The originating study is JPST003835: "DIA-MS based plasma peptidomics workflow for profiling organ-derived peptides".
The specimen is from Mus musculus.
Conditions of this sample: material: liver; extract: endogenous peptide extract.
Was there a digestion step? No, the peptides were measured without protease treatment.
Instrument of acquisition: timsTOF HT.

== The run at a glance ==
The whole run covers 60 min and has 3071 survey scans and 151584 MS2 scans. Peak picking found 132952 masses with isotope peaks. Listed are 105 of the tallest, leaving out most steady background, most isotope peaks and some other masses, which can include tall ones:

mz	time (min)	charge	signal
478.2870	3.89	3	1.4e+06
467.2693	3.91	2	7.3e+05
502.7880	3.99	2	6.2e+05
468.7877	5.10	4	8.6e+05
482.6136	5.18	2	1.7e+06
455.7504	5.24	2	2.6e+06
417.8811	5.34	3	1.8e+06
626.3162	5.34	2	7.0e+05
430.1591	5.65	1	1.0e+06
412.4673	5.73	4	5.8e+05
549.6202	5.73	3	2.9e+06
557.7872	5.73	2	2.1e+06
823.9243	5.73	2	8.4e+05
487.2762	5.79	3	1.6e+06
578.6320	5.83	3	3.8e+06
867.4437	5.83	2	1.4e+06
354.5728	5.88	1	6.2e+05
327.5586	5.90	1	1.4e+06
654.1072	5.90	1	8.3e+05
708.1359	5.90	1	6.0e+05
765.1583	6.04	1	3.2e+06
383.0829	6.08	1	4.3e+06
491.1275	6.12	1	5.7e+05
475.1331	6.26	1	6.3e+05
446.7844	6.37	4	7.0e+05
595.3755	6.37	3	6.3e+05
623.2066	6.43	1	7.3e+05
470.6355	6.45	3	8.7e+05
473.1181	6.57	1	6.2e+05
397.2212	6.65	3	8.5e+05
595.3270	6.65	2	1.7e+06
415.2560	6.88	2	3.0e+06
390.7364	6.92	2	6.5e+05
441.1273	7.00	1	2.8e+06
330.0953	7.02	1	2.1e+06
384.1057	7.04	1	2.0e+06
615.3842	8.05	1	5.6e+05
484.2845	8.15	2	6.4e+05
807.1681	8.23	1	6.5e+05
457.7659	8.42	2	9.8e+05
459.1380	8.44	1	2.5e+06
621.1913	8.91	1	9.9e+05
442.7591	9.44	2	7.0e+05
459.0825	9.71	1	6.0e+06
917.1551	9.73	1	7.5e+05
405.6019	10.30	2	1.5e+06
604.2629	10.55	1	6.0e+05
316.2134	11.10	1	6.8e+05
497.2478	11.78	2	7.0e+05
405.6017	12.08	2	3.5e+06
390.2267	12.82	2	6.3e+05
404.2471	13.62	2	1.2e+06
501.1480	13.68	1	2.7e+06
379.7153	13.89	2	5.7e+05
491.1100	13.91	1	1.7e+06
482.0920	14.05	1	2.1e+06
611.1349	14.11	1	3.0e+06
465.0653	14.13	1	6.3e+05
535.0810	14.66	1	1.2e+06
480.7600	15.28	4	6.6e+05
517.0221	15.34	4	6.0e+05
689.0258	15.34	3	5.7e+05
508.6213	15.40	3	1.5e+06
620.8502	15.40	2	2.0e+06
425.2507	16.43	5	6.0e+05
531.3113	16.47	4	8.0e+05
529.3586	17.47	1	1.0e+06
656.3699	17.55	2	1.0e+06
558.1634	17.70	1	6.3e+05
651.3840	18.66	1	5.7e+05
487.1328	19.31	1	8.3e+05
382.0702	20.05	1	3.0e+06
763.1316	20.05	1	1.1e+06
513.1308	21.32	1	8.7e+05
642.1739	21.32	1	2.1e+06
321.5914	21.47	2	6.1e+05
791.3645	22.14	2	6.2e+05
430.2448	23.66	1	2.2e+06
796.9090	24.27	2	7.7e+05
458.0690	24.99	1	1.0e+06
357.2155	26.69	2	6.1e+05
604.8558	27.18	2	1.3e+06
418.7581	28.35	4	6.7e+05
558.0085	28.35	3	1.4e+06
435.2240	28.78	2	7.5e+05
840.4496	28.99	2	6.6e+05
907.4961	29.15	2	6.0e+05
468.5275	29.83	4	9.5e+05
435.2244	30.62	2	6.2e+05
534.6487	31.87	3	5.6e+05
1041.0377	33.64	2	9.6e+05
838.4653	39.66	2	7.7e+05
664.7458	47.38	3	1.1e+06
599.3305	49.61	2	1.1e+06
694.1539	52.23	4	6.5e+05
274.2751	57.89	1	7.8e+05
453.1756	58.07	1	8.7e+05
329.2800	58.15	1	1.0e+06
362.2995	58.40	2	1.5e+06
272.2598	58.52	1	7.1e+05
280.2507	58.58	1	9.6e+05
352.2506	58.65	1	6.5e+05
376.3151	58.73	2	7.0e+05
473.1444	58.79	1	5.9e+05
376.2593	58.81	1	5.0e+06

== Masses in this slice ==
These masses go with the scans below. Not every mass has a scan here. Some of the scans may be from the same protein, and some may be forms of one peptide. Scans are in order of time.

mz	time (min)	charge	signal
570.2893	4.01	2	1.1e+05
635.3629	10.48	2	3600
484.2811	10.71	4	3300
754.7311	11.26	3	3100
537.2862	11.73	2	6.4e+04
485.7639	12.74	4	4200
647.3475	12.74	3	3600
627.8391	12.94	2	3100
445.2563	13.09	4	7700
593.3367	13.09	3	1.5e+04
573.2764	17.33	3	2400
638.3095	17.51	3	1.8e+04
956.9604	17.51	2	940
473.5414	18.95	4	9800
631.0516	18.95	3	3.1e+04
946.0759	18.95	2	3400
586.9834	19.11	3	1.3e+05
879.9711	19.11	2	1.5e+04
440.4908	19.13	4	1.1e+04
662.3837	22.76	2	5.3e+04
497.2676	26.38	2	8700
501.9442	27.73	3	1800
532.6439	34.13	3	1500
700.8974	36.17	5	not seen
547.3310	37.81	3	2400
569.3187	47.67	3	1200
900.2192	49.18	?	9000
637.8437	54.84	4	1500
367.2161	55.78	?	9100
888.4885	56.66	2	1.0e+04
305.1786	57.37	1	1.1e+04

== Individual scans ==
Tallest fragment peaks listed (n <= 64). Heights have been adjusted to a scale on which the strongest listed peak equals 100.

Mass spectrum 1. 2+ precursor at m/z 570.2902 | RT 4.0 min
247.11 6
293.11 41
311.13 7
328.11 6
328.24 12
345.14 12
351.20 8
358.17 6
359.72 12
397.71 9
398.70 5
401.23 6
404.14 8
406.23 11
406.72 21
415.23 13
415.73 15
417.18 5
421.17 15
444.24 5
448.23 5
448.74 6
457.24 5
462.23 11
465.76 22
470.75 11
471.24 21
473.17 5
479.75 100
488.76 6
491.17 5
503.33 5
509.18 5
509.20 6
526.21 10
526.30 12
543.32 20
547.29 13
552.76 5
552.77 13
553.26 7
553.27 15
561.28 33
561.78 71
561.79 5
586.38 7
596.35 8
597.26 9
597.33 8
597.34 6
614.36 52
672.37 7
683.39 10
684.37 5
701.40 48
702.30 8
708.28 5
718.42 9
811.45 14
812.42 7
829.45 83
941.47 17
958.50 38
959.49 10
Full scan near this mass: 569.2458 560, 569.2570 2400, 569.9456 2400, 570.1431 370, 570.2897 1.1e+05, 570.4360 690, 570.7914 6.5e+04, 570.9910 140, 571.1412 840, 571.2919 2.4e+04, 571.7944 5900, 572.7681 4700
What each peak is:
| m/z | ion |
|---|---|
| 311.13 | y2 +EY |
| 526.21 | y4 +SQ |
| 597.26 | y5 +A |
| 328.24 | b3 +KKA |
| 543.32 | b5 +SQ |
| 614.36 | b6 +A |
| 701.40 | b7 +S |
| 351.20 | b7++ |
| 829.45 | b8 +Q |
| 415.23 | b8++ |
| 958.50 | b9 +E |
| 479.75 | b9++ |
| 293.11 | y2-H2O |
| 421.17 | y3-H2O |
| 509.18 | y4-NH3 |
| 708.28 | y6-NH3 |
| 526.30 | b5-NH3 |
| 596.35 | b6-H2O |
| 597.33 | b6-NH3 |
| 683.39 | b7-H2O |
| 684.37 | b7-NH3 |
| 811.45 | b8-H2O |
| 812.42 | b8-NH3 |
| 406.23 | b8-H2O++ |
| 406.72 | b8-NH3++ |
| 941.47 | b9-NH3 |
| 470.75 | b9-H2O++ |
| 471.24 | b9-NH3++ |
| 561.28 | precursor-H2O++ |
| 561.78 | precursor-NH3++ |
| 345.14 | internal SQE |
| 358.17 | internal ASQA |
ID: KKASQASQEY - 99%

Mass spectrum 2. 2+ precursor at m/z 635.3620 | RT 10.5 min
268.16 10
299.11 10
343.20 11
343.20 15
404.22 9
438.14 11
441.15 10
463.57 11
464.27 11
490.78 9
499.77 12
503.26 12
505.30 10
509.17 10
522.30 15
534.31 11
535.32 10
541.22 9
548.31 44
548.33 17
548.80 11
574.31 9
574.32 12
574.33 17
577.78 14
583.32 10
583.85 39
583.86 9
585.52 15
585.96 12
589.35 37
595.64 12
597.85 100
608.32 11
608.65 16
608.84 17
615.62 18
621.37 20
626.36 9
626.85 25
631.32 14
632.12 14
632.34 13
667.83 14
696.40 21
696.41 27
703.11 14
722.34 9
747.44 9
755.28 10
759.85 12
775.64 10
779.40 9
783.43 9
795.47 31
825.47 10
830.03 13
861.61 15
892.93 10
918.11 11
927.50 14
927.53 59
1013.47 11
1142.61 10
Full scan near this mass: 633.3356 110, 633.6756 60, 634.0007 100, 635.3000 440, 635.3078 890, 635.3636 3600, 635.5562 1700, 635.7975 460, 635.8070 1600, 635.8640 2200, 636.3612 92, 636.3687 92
What each peak is:
| m/z | ion |
|---|---|
| 343.20 | y4 |
| 696.41 | y8 |
| 795.47 | y9 +V |
| 574.32 | b6 |
| 927.53 | b10 |
| 464.27 | b10++ |
| 548.31 | b12++ +PA |
| 597.85 | b13++ +V |
| 626.36 | precursor-H2O++ |
| 626.85 | precursor-NH3++ |
ID: KSSATVGPKAPAVG - 90%

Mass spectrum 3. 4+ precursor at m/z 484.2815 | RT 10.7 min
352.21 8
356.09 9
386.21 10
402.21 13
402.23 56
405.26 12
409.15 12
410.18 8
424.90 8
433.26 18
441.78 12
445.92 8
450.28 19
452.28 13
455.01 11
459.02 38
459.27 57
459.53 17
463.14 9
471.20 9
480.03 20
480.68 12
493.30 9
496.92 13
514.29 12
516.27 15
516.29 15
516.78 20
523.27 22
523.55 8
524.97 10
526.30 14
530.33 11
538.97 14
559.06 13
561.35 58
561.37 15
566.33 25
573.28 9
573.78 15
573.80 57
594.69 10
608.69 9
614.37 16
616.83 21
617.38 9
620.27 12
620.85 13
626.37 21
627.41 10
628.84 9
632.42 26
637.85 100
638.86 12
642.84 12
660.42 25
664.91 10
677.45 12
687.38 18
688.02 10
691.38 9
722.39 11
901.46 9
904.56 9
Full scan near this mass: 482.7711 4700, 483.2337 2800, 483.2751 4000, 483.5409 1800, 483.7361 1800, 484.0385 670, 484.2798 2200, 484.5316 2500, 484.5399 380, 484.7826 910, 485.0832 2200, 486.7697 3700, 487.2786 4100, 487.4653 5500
What each peak is:
| m/z | ion |
|---|---|
| 402.23 | y7++ |
| 516.29 | y9++ +LD |
| 573.80 | y10++ +D |
| 637.85 | y11++ +K |
| 687.38 | y12++ +V |
| 433.26 | b3 +RIY |
| 561.35 | b4 +K |
| 660.42 | b5 +V |
| 452.28 | b7++ +KD |
| 566.33 | b9++ +LD |
| 516.27 | y5-NH3 |
| 901.46 | y8-NH3 |
| 628.84 | y11-H2O++ |
| 405.26 | a3 |
| 632.42 | a5 |
| 480.03 | precursor-NH3++++ |
ID: RIYKVKDLDNRGLSRT - 90%

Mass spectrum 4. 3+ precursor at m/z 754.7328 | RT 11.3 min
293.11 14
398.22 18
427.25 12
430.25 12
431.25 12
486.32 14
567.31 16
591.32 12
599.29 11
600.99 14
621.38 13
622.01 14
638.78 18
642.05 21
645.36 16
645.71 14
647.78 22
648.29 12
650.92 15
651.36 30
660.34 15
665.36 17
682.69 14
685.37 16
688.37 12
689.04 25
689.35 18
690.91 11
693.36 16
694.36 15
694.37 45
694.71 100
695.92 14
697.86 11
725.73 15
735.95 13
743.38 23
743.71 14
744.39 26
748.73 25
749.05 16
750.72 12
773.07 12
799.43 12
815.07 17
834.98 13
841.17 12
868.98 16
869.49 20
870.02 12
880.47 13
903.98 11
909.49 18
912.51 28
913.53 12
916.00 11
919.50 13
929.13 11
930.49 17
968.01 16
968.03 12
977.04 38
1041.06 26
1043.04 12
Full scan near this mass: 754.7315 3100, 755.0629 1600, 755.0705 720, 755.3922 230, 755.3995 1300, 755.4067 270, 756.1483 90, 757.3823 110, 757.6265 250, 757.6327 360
What each peak is:
| m/z | ion |
|---|---|
| 880.47 | y17++ |
| 799.43 | b9 |
| 868.98 | b19++ |
| 912.51 | b20++ +S |
| 1041.06 | b22++ +QE |
| 293.11 | y2-H2O |
| 903.98 | b20-NH3++ |
| 968.01 | b21-NH3++ |
| 748.73 | precursor-H2O+++ |
| 749.05 | precursor-NH3+++ |
ID: SSATVGPKAPAVGKKASQASQEY - 60%

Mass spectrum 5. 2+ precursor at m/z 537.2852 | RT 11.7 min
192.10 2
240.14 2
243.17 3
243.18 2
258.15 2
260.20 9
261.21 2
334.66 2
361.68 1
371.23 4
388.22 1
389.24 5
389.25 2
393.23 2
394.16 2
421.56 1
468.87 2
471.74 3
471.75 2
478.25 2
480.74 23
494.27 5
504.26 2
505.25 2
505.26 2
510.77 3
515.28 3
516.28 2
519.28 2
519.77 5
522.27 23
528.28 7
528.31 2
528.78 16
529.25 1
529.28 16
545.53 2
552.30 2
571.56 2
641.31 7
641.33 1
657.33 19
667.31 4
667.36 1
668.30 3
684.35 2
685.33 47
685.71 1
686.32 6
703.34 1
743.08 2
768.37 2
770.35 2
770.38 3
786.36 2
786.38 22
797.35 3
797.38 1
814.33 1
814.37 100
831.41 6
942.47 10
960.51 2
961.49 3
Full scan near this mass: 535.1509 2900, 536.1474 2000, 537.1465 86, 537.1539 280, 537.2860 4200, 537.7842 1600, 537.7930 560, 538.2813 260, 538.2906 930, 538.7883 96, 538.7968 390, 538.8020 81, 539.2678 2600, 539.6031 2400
What each peak is:
| m/z | ion |
|---|---|
| 260.20 | y2 +KL |
| 389.24 | y3 +E |
| 552.30 | y4 +Y |
| 522.27 | b4 |
| 685.33 | b5 +Y |
| 814.37 | b6 +E |
| 942.47 | b7 +K |
| 471.74 | b7++ |
| 243.17 | y2-NH3 |
| 371.23 | y3-H2O |
| 240.14 | b2-H2O |
| 504.26 | b4-H2O |
| 505.25 | b4-NH3 |
| 667.31 | b5-H2O |
| 668.30 | b5-NH3 |
| 797.35 | b6-NH3 |
| 393.23 | a3 |
| 494.27 | a4 |
| 657.33 | a5 |
| 786.38 | a6 |
| 528.28 | precursor-H2O++ |
| 528.78 | precursor-NH3++ |
| 258.15 | internal EK |
| 394.16 | internal TYE |
| 529.28 | precursor-NH3++ iso1 |
ID: RTYTYEKL - 99%

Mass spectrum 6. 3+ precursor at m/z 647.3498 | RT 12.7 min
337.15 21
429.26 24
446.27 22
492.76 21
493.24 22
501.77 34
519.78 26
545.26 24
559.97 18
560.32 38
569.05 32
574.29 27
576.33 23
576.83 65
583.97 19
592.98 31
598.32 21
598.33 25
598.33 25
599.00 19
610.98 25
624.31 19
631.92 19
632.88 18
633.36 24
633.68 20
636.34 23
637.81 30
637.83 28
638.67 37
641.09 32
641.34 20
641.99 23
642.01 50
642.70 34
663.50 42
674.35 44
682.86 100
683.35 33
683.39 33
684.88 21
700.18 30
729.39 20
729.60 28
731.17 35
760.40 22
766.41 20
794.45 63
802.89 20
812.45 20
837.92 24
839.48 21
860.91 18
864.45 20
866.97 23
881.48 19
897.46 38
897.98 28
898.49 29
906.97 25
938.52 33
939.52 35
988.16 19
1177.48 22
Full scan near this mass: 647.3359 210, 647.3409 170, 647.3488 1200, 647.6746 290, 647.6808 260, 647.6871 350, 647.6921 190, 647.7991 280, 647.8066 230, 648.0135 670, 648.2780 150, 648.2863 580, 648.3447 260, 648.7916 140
What each peak is:
| m/z | ion |
|---|---|
| 794.45 | y6 |
| 881.48 | y7 +S |
| 938.52 | y8 +G |
| 576.83 | y10++ +TL |
| 682.86 | y12++ +PD |
| 839.48 | y15++ +GKK |
| 598.33 | y16+++ +D |
| 501.77 | b9++ |
| 897.46 | b16++ |
| 864.45 | y7-NH3 |
| 674.35 | y12-NH3++ |
| 492.76 | b9-H2O++ |
| 493.24 | b9-NH3++ |
| 641.34 | precursor-H2O+++ |
ID: FDGKKPDTLGSNTRLYK - 90%

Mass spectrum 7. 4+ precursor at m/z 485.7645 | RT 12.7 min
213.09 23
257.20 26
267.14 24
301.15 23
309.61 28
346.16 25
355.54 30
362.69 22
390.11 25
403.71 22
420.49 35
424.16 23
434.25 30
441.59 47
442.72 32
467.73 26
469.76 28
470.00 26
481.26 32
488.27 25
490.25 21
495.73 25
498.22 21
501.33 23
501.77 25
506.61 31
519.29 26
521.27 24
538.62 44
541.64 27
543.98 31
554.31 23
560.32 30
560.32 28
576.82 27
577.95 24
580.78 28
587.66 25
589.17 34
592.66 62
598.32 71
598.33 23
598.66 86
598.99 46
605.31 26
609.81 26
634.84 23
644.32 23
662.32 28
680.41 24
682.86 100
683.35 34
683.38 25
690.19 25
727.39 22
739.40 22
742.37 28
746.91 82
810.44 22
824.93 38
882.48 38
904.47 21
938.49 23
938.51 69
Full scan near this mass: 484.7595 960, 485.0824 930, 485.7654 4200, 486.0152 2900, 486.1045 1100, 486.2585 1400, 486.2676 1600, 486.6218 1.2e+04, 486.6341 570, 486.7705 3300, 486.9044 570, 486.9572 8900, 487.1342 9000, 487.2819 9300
The same neutral mass as scan 6, in a different charge state and at about the same time. The peaks in common include that scan's y8, y10++, y12++ and y16+++.
What each peak is:
| m/z | ion |
|---|---|
| 680.41 | y5 |
| 938.51 | y8 +GSN |
| 469.76 | y8++ |
| 576.82 | y10++ +TL |
| 682.86 | y12++ +PD |
| 746.91 | y13++ +K |
| 598.32 | y16+++ +DGK |
| 521.27 | b10-H2O++ |
| 481.26 | precursor-H2O++++ |
| 301.15 | internal DGK |
| 598.66 | y16+++ iso1 |
ID: FDGKKPDTLGSNTRLYK - 90%

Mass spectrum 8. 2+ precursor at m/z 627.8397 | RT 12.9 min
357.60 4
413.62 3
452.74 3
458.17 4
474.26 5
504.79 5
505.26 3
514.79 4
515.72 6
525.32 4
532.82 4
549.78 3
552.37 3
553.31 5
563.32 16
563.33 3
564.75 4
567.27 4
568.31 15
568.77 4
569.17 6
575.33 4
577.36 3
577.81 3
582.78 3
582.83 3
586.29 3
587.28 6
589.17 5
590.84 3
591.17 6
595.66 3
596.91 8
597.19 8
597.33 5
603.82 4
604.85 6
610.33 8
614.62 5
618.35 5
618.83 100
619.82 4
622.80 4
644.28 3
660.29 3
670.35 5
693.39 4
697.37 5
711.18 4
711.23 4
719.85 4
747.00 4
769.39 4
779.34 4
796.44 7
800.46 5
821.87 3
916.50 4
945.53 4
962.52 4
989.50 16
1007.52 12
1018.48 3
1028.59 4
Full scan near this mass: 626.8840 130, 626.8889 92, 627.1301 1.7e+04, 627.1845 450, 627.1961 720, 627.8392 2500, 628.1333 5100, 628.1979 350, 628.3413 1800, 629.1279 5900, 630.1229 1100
What each peak is: no ion series assigned
ID: no reliable match

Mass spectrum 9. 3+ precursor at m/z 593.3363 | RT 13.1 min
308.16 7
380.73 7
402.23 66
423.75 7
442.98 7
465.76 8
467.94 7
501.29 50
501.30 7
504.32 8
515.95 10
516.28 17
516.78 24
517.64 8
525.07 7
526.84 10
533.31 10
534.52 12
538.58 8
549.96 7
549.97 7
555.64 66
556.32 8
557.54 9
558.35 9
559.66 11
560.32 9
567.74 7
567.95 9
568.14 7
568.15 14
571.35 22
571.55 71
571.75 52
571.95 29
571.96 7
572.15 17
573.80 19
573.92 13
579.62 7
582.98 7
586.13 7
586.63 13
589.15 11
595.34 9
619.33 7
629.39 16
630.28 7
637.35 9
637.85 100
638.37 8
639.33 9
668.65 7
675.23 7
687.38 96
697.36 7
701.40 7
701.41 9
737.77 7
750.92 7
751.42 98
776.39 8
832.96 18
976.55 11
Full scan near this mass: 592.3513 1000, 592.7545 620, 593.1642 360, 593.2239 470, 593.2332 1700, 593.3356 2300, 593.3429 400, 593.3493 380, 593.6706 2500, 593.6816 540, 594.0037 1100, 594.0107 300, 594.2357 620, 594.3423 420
Compared with scan 3, this peptide measures about 156.11 Da lighter. Shared peaks include scan 3's y7++, y9++, y10++, y11++ and y12++. Moved by the same mass: scan 3's b5 to 504.32 (b4 here).
What each peak is:
| m/z | ion |
|---|---|
| 533.31 | y5 |
| 402.23 | y7++ +NR |
| 516.28 | y9++ +LD |
| 573.80 | y10++ +D |
| 637.85 | y11++ +K |
| 687.38 | y12++ +V |
| 751.42 | y13++ +K |
| 501.29 | y13+++ |
| 832.96 | y14++ +Y |
| 555.64 | y14+++ |
| 504.32 | b4 |
ID: IYKVKDLDNRGLSRT - 99%

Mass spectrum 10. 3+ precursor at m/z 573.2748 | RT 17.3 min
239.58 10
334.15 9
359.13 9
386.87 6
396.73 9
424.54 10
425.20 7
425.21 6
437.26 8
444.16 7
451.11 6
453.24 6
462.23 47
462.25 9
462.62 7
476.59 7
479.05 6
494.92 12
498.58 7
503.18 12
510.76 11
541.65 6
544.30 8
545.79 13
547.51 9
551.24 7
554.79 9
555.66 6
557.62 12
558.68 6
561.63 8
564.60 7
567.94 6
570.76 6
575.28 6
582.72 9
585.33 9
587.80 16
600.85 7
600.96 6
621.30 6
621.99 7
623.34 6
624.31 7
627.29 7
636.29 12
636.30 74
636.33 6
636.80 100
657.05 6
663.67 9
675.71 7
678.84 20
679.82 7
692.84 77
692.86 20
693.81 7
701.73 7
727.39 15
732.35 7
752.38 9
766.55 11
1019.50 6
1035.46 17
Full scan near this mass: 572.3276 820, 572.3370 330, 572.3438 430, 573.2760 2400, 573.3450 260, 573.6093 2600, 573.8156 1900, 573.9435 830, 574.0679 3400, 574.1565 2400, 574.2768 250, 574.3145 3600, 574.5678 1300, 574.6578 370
What each peak is:
| m/z | ion |
|---|---|
| 334.15 | y3 +PMS |
| 1019.50 | b9 |
| 636.30 | b11++ +HD |
| 692.84 | b12++ +L |
| 627.29 | b11-H2O++ |
| 732.35 | b13-H2O++ |
| 462.25 | internal RYAA |
| 636.80 | b11++ iso1 |
ID: HVTGRYAAYHDLPMS - 60%

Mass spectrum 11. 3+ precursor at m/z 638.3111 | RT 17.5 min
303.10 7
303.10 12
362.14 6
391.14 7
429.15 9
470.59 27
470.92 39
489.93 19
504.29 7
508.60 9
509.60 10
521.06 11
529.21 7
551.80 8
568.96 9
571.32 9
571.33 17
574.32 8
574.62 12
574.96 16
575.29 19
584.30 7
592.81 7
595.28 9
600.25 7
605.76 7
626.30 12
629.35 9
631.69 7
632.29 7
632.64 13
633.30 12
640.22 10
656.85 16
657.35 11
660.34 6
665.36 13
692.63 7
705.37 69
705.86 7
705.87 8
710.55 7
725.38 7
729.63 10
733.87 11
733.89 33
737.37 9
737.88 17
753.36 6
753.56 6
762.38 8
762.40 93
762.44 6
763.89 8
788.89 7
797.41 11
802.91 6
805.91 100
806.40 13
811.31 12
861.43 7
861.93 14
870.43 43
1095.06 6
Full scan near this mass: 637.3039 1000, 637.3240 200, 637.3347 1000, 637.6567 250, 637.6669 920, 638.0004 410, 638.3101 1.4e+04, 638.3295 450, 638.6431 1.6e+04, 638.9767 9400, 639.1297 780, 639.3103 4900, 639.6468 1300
What each peak is:
| m/z | ion |
|---|---|
| 571.32 | y10++ |
| 656.85 | y12++ +GN |
| 705.37 | y13++ +P |
| 733.89 | y14++ +G |
| 762.40 | y15++ +G |
| 508.60 | y15+++ |
| 805.91 | y16++ +S |
| 870.43 | y17++ +E |
| 303.10 | b2 +[Acetyl]-ME |
| 725.38 | y14-NH3++ |
| 861.43 | y17-H2O++ |
| 429.15 | b4-H2O |
| 362.14 | a3 |
| 861.93 | y17-H2O++ iso1 |
ID: [Acetyl]-MESGGPGNYSAAARRPLH - 90%

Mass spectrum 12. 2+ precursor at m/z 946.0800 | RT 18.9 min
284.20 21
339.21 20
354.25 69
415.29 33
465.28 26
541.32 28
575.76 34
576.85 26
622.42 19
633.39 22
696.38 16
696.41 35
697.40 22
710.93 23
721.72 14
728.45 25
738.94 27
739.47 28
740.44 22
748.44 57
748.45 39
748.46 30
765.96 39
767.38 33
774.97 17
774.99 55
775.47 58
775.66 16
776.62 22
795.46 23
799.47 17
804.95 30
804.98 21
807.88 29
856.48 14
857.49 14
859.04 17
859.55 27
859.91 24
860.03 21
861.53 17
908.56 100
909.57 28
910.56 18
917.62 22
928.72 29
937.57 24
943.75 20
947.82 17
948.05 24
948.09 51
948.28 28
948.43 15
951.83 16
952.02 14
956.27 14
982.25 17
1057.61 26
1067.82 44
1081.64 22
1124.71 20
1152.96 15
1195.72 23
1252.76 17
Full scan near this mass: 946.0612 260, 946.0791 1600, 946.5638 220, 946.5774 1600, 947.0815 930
Compared with scan 2, the neutral mass is about 621.44 Da heavier. Recurring here: scan 2's y8 and y9. Moved by the same mass, divided by the ion's charge: that scan's b10++ to 774.97 (b16++ here), b12++ to 859.04 (b18++ here), b13++ to 908.56 (b19++ here).
What each peak is:
| m/z | ion |
|---|---|
| 696.41 | y8 |
| 795.46 | y9 +V |
| 910.56 | y19++ |
| 284.20 | b3 +AVL |
| 622.42 | b6 +LPK |
| 1252.76 | b13 |
| 739.47 | b15++ +PK |
| 774.97 | b16++ +A |
| 859.04 | b18++ +PA |
| 908.56 | b19++ +V |
| 738.94 | y16-H2O++ |
| 765.96 | b16-H2O++ |
| 937.57 | precursor-NH3++ |
| 465.28 | internal PKAPA |
ID: AVLLPKKSSATVGPKAPAVG - 98%

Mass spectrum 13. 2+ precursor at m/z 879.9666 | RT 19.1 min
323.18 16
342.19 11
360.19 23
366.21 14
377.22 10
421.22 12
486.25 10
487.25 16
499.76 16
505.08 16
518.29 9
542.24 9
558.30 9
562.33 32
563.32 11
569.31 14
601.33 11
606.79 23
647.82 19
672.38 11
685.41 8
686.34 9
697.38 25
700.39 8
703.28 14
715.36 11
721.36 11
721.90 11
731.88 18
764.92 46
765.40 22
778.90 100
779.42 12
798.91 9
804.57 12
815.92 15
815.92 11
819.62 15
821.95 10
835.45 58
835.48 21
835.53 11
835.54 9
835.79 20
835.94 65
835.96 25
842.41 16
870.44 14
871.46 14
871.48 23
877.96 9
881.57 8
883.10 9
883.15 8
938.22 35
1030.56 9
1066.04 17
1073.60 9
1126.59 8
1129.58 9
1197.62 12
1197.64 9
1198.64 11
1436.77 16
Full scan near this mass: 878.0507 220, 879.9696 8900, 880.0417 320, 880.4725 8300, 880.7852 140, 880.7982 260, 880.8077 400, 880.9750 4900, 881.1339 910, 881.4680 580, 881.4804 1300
What each peak is:
| m/z | ion |
|---|---|
| 562.33 | y5 |
| 1073.60 | y11 |
| 1436.77 | y14 +YAE |
| 815.92 | y16++ +GH |
| 323.18 | b3 +KGH |
| 486.25 | b4 +Y |
| 499.76 | b9++ |
| 1126.59 | b11 +AG |
| 1197.62 | b12 +A |
| 697.38 | b14++ +PV |
| 778.90 | b15++ +Y |
| 835.45 | b16++ +L |
| 871.46 | precursor-NH3++ |
| 360.19 | internal PVY |
ID: KGHYAERVGAGAPVYLA - 99%

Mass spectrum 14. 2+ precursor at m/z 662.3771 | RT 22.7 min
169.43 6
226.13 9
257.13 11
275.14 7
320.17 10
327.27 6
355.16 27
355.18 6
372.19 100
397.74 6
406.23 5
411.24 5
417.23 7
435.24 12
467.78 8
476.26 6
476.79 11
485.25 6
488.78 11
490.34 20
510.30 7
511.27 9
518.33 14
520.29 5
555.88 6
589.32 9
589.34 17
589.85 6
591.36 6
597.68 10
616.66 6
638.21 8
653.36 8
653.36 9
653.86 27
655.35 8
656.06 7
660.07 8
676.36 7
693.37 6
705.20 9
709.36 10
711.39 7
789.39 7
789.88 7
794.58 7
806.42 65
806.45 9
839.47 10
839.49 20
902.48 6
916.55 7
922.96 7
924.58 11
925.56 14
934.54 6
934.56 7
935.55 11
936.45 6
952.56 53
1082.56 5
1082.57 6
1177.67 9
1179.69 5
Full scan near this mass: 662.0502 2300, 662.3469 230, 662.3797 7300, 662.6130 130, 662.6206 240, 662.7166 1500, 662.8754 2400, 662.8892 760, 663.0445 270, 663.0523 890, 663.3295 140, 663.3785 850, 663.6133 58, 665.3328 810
What each peak is:
| m/z | ion |
|---|---|
| 275.14 | y2 +QQ |
| 372.19 | y3 +P |
| 709.36 | y6 +HSL |
| 355.18 | y6++ |
| 806.42 | y7 +P |
| 1082.57 | y9 +YL |
| 518.33 | b4 |
| 839.47 | b7 +PHS |
| 952.56 | b8 +L |
| 476.79 | b8++ |
| 1177.67 | b10 +PQ |
| 589.34 | b10++ |
| 257.13 | y2-H2O |
| 355.16 | y3-NH3 |
| 789.39 | y7-NH3 |
| 902.48 | y8-NH3 |
| 589.32 | y10-H2O++ |
| 411.24 | b7-H2O++ |
| 934.54 | b8-H2O |
| 935.55 | b8-NH3 |
| 467.78 | b8-H2O++ |
| 490.34 | a4 |
| 653.36 | precursor-H2O++ |
| 653.86 | precursor-NH3++ |
| 435.24 | internal LPHS |
| 511.27 | internal YLPH |
ID: KIYLPHSLPQQ - 99%

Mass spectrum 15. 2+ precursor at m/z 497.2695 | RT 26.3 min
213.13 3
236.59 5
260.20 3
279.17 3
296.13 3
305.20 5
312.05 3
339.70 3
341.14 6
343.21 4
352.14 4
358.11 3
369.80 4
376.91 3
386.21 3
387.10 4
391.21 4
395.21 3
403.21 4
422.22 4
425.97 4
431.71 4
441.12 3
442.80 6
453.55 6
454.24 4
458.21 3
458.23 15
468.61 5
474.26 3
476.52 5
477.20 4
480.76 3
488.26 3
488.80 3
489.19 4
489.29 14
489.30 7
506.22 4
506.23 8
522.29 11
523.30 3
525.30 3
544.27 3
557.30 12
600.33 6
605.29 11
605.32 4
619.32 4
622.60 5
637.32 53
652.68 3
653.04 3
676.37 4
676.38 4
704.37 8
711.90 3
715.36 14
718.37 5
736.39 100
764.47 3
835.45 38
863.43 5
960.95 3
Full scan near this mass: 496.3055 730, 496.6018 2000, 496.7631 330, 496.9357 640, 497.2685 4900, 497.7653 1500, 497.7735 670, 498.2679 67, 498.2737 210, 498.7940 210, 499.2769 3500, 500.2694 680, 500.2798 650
What each peak is:
| m/z | ion |
|---|---|
| 279.17 | y2 +FL |
| 522.29 | y4 +KD |
| 637.32 | y5 +D |
| 736.39 | y6 +V |
| 835.45 | y7 +V |
| 600.33 | b6 |
| 715.36 | b7 +D |
| 431.71 | b8++ +F |
| 619.32 | y5-H2O |
| 718.37 | y6-H2O |
| 488.26 | precursor-H2O++ |
| 458.23 | internal VDKD |
| 506.23 | internal DKDF |
ID: SAVVDKDFL - 99%

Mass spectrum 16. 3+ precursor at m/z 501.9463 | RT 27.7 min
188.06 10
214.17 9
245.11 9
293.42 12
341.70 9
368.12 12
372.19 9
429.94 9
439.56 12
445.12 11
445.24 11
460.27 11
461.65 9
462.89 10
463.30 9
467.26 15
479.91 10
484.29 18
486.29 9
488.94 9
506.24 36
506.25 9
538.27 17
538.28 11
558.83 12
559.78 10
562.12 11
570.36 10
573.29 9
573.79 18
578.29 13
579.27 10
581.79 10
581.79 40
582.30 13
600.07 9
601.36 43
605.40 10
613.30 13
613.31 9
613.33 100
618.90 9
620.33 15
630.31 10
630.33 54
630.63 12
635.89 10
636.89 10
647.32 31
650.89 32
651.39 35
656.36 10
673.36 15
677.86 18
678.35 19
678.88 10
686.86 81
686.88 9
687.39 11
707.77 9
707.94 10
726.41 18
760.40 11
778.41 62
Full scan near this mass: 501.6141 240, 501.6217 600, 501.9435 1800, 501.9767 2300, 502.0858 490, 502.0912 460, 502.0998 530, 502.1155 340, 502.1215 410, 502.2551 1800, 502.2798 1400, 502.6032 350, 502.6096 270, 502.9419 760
What each peak is:
| m/z | ion |
|---|---|
| 778.41 | y7 |
| 484.29 | b4 |
| 613.33 | b5 +E |
| 726.41 | b6 +L |
| 538.28 | b9++ +PDH |
| 581.79 | b10++ +S |
| 630.33 | b11++ +P |
| 686.86 | b12++ +L |
| 760.40 | y7-H2O |
| 467.26 | b4-NH3 |
| 573.29 | b10-NH3++ |
| 677.86 | b12-H2O++ |
| 678.35 | b12-NH3++ |
| 647.32 | internal PDHSPL |
ID: KQLNELPDHSPLL - 99%

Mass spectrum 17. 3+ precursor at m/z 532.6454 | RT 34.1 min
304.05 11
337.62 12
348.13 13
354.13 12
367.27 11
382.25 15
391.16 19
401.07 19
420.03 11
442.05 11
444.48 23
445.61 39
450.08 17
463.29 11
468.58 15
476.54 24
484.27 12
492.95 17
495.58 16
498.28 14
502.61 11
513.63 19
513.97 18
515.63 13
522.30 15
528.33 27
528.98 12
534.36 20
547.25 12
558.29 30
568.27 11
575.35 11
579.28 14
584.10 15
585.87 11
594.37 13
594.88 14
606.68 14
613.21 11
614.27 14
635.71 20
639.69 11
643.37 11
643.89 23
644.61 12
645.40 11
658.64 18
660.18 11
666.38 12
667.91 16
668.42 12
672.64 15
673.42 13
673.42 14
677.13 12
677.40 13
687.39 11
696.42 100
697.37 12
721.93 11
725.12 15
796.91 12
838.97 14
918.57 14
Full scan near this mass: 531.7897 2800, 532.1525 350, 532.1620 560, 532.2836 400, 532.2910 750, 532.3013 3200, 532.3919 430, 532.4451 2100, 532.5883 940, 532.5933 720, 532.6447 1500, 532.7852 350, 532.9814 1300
What each peak is:
| m/z | ion |
|---|---|
| 463.29 | y4 |
| 677.40 | y6 +DV |
| 918.57 | y8 +KL |
| 594.37 | y11++ +GLV |
| 667.91 | y12++ +F |
| 445.61 | y12+++ |
| 696.42 | y13++ +G |
| 585.87 | y11-NH3++ |
| 594.88 | y11++ iso1 |
ID: GFGFGLVKLDVKTKS - 90%

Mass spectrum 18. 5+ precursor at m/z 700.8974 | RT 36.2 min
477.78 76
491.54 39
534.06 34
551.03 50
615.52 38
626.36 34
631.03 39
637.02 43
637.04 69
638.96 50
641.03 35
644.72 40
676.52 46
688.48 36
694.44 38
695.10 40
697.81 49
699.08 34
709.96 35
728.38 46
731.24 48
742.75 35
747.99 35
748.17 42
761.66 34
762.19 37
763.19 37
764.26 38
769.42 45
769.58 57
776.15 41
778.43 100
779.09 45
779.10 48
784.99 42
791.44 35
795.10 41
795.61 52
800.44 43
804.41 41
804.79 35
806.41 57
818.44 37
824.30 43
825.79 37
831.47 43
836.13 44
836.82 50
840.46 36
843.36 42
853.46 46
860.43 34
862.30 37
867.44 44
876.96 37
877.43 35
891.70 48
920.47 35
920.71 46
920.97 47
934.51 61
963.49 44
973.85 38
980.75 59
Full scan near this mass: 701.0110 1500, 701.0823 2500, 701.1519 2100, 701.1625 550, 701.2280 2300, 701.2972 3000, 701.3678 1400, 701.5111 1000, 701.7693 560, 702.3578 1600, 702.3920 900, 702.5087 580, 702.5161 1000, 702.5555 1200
What each peak is: no ion series assigned
ID: no reliable match

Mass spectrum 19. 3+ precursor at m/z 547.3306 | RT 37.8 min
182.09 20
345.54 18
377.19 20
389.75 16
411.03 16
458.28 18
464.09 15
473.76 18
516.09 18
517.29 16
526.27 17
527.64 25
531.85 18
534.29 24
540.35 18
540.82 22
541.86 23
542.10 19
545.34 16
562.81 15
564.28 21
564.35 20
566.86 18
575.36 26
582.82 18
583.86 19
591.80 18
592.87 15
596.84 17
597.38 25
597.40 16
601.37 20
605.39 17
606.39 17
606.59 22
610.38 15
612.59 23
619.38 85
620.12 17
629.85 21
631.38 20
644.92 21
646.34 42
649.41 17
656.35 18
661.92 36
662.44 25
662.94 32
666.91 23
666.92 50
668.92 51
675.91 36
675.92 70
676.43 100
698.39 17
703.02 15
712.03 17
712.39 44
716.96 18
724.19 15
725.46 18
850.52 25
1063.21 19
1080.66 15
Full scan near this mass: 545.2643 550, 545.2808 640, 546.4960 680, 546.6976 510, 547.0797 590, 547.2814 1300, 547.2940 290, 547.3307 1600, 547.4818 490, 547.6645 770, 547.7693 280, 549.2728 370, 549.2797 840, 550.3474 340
What each peak is:
| m/z | ion |
|---|---|
| 540.35 | b10++ |
| 583.86 | b11++ +S |
| 619.38 | b12++ +A |
| 675.92 | b13++ +L |
| 725.46 | b14++ +V |
| 656.35 | y7-H2O |
| 575.36 | b11-NH3++ |
| 610.38 | b12-H2O++ |
| 666.92 | b13-H2O++ |
| 716.96 | b14-NH3++ |
| 676.43 | b13++ iso1 |
ID: TLRPGVKLTLSALVDG - 90%

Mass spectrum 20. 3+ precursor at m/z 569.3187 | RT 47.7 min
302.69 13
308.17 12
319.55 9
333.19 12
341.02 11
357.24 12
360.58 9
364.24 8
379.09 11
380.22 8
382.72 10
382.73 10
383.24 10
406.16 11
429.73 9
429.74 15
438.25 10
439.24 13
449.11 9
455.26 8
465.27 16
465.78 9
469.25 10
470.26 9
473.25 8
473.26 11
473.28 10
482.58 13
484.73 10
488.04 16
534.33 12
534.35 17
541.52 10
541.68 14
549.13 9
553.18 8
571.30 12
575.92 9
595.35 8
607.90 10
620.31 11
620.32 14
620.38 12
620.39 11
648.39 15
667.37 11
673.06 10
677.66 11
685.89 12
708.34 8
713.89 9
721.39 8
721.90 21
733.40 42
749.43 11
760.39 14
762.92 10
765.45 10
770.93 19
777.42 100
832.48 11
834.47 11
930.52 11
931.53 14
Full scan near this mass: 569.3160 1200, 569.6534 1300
What each peak is:
| m/z | ion |
|---|---|
| 473.25 | y4 |
| 620.32 | y5 +F |
| 733.40 | y6 +I |
| 832.48 | y7 +V |
| 465.27 | y8++ +P |
| 308.17 | b3 +GIH |
| 534.33 | b5 +LI |
| 648.39 | b6 +N |
| 777.42 | b7 +E |
| 685.89 | b12++ |
| 721.39 | b13++ +A |
| 770.93 | b14++ +V |
| 760.39 | b7-NH3 |
| 380.22 | b7-H2O++ |
| 620.39 | a6 |
| 749.43 | a7 |
| 470.26 | internal LINE |
ID: GIHLINEPVIFHAVF - 99%

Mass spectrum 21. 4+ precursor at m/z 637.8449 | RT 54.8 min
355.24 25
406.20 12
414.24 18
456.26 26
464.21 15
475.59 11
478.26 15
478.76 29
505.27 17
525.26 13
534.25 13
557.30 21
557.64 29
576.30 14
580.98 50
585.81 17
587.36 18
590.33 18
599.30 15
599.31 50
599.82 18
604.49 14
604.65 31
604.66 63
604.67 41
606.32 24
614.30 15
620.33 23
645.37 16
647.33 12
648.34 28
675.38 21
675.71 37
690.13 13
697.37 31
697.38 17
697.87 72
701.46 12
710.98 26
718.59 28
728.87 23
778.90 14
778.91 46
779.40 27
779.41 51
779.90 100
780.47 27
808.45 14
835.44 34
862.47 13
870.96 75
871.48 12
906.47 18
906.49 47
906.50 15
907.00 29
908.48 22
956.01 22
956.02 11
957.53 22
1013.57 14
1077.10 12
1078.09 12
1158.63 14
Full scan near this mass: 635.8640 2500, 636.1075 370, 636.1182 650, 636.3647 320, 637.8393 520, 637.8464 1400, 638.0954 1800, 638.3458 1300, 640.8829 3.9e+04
Compared with scan 13, this peptide measures about 789.43 Da heavier. The peaks in common include scan 13's b14++, b15++ and b16++.
What each peak is:
| m/z | ion |
|---|---|
| 525.26 | y4 |
| 808.45 | y7 +AVL |
| 599.31 | b12++ |
| 697.37 | b14++ +PV |
| 778.90 | b15++ +Y |
| 835.44 | b16++ +L |
| 557.30 | b16+++ |
| 870.96 | b17++ +A |
| 580.98 | b17+++ |
| 906.49 | b18++ +A |
| 604.65 | b18+++ |
| 956.02 | b19++ +V |
| 675.38 | b20+++ +L |
| 1077.10 | b21++ +E |
| 1158.63 | b22++ +Y |
| 620.33 | y5-H2O |
| 862.47 | b17-NH3++ |
| 355.24 | internal LAAV |
| 406.20 | internal LEY |
| 456.26 | internal AERV |
| 557.64 | b16+++ iso1 |
| 675.71 | b20+++ iso1 |
ID: KGHYAERVGAGAPVYLAAVLEYLT - 90%

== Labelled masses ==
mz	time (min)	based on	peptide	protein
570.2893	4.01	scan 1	KKASQASQEY	H2ax
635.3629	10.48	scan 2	KSSATVGPKAPAVG	H2ax
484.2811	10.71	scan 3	RIYKVKDLDNRGLSRT	Stt3a
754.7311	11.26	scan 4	SSATVGPKAPAVGKKASQASQEY (uncertain)	H2ax, if the peptide is right
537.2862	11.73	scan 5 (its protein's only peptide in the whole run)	RTYTYEKL	Ctnnb1 (rests on one peptide)
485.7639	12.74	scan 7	FDGKKPDTLGSNTRLYK	Ugt2b1
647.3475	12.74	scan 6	FDGKKPDTLGSNTRLYK	Ugt2b1
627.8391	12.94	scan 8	unknown	-
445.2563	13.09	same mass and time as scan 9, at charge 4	IYKVKDLDNRGLSRT	Stt3a
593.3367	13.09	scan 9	IYKVKDLDNRGLSRT	Stt3a
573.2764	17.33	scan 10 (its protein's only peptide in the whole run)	HVTGRYAAYHDLPMS (uncertain)	Dera, if the peptide is right (rests on one peptide)
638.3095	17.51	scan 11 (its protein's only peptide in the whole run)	[Acetyl]-MESGGPGNYSAAARRPLH	Rnpep (rests on one peptide)
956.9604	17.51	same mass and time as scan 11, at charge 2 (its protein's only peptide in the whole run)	[Acetyl]-MESGGPGNYSAAARRPLH	Rnpep (rests on one peptide)
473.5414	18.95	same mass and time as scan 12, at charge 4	AVLLPKKSSATVGPKAPAVG	H2ax
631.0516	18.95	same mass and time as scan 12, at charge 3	AVLLPKKSSATVGPKAPAVG	H2ax
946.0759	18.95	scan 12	AVLLPKKSSATVGPKAPAVG	H2ax
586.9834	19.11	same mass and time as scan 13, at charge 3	KGHYAERVGAGAPVYLA	H2ax
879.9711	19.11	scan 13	KGHYAERVGAGAPVYLA	H2ax
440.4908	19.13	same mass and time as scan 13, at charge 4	KGHYAERVGAGAPVYLA	H2ax
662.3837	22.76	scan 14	KIYLPHSLPQQ	Mtatp8
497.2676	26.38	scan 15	SAVVDKDFL	Adk
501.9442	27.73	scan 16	KQLNELPDHSPLL	Ttpa
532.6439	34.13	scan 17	GFGFGLVKLDVKTKS	Vdac2
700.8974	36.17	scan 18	unknown	-
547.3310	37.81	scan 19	TLRPGVKLTLSALVDG	Vdac2
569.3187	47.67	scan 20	GIHLINEPVIFHAVF	Ttpa
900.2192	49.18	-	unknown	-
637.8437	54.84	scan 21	KGHYAERVGAGAPVYLAAVLEYLT	H2ax
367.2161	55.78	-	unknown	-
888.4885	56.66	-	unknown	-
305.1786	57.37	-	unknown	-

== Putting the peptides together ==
- Scans 1, 2, 12, 13 and 21: 5 peptides of Histone H2AX (H2ax, P27661). These scans cover residues 37-60 and 114-143 of its 143 residues. Scan 4 may belong here too.
- Scans 3 and 9: 2 peptides of Dolichyl-diphosphooligosaccharide--protein glycosyltransferase subunit STT3A (Stt3a, P46978). These scans cover residues 690-705 of its 705 residues.
- Scans 16 and 20: 2 peptides of Alpha-tocopherol transfer protein (Ttpa, Q8BWP5). These scans cover residues 12-24 and 193-207 of its 278 residues.
- Scans 17 and 19: 2 peptides of Non-selective voltage-gated ion channel VDAC2 (Vdac2, Q60930). These scans cover residues 33-47 and 262-277 of its 295 residues.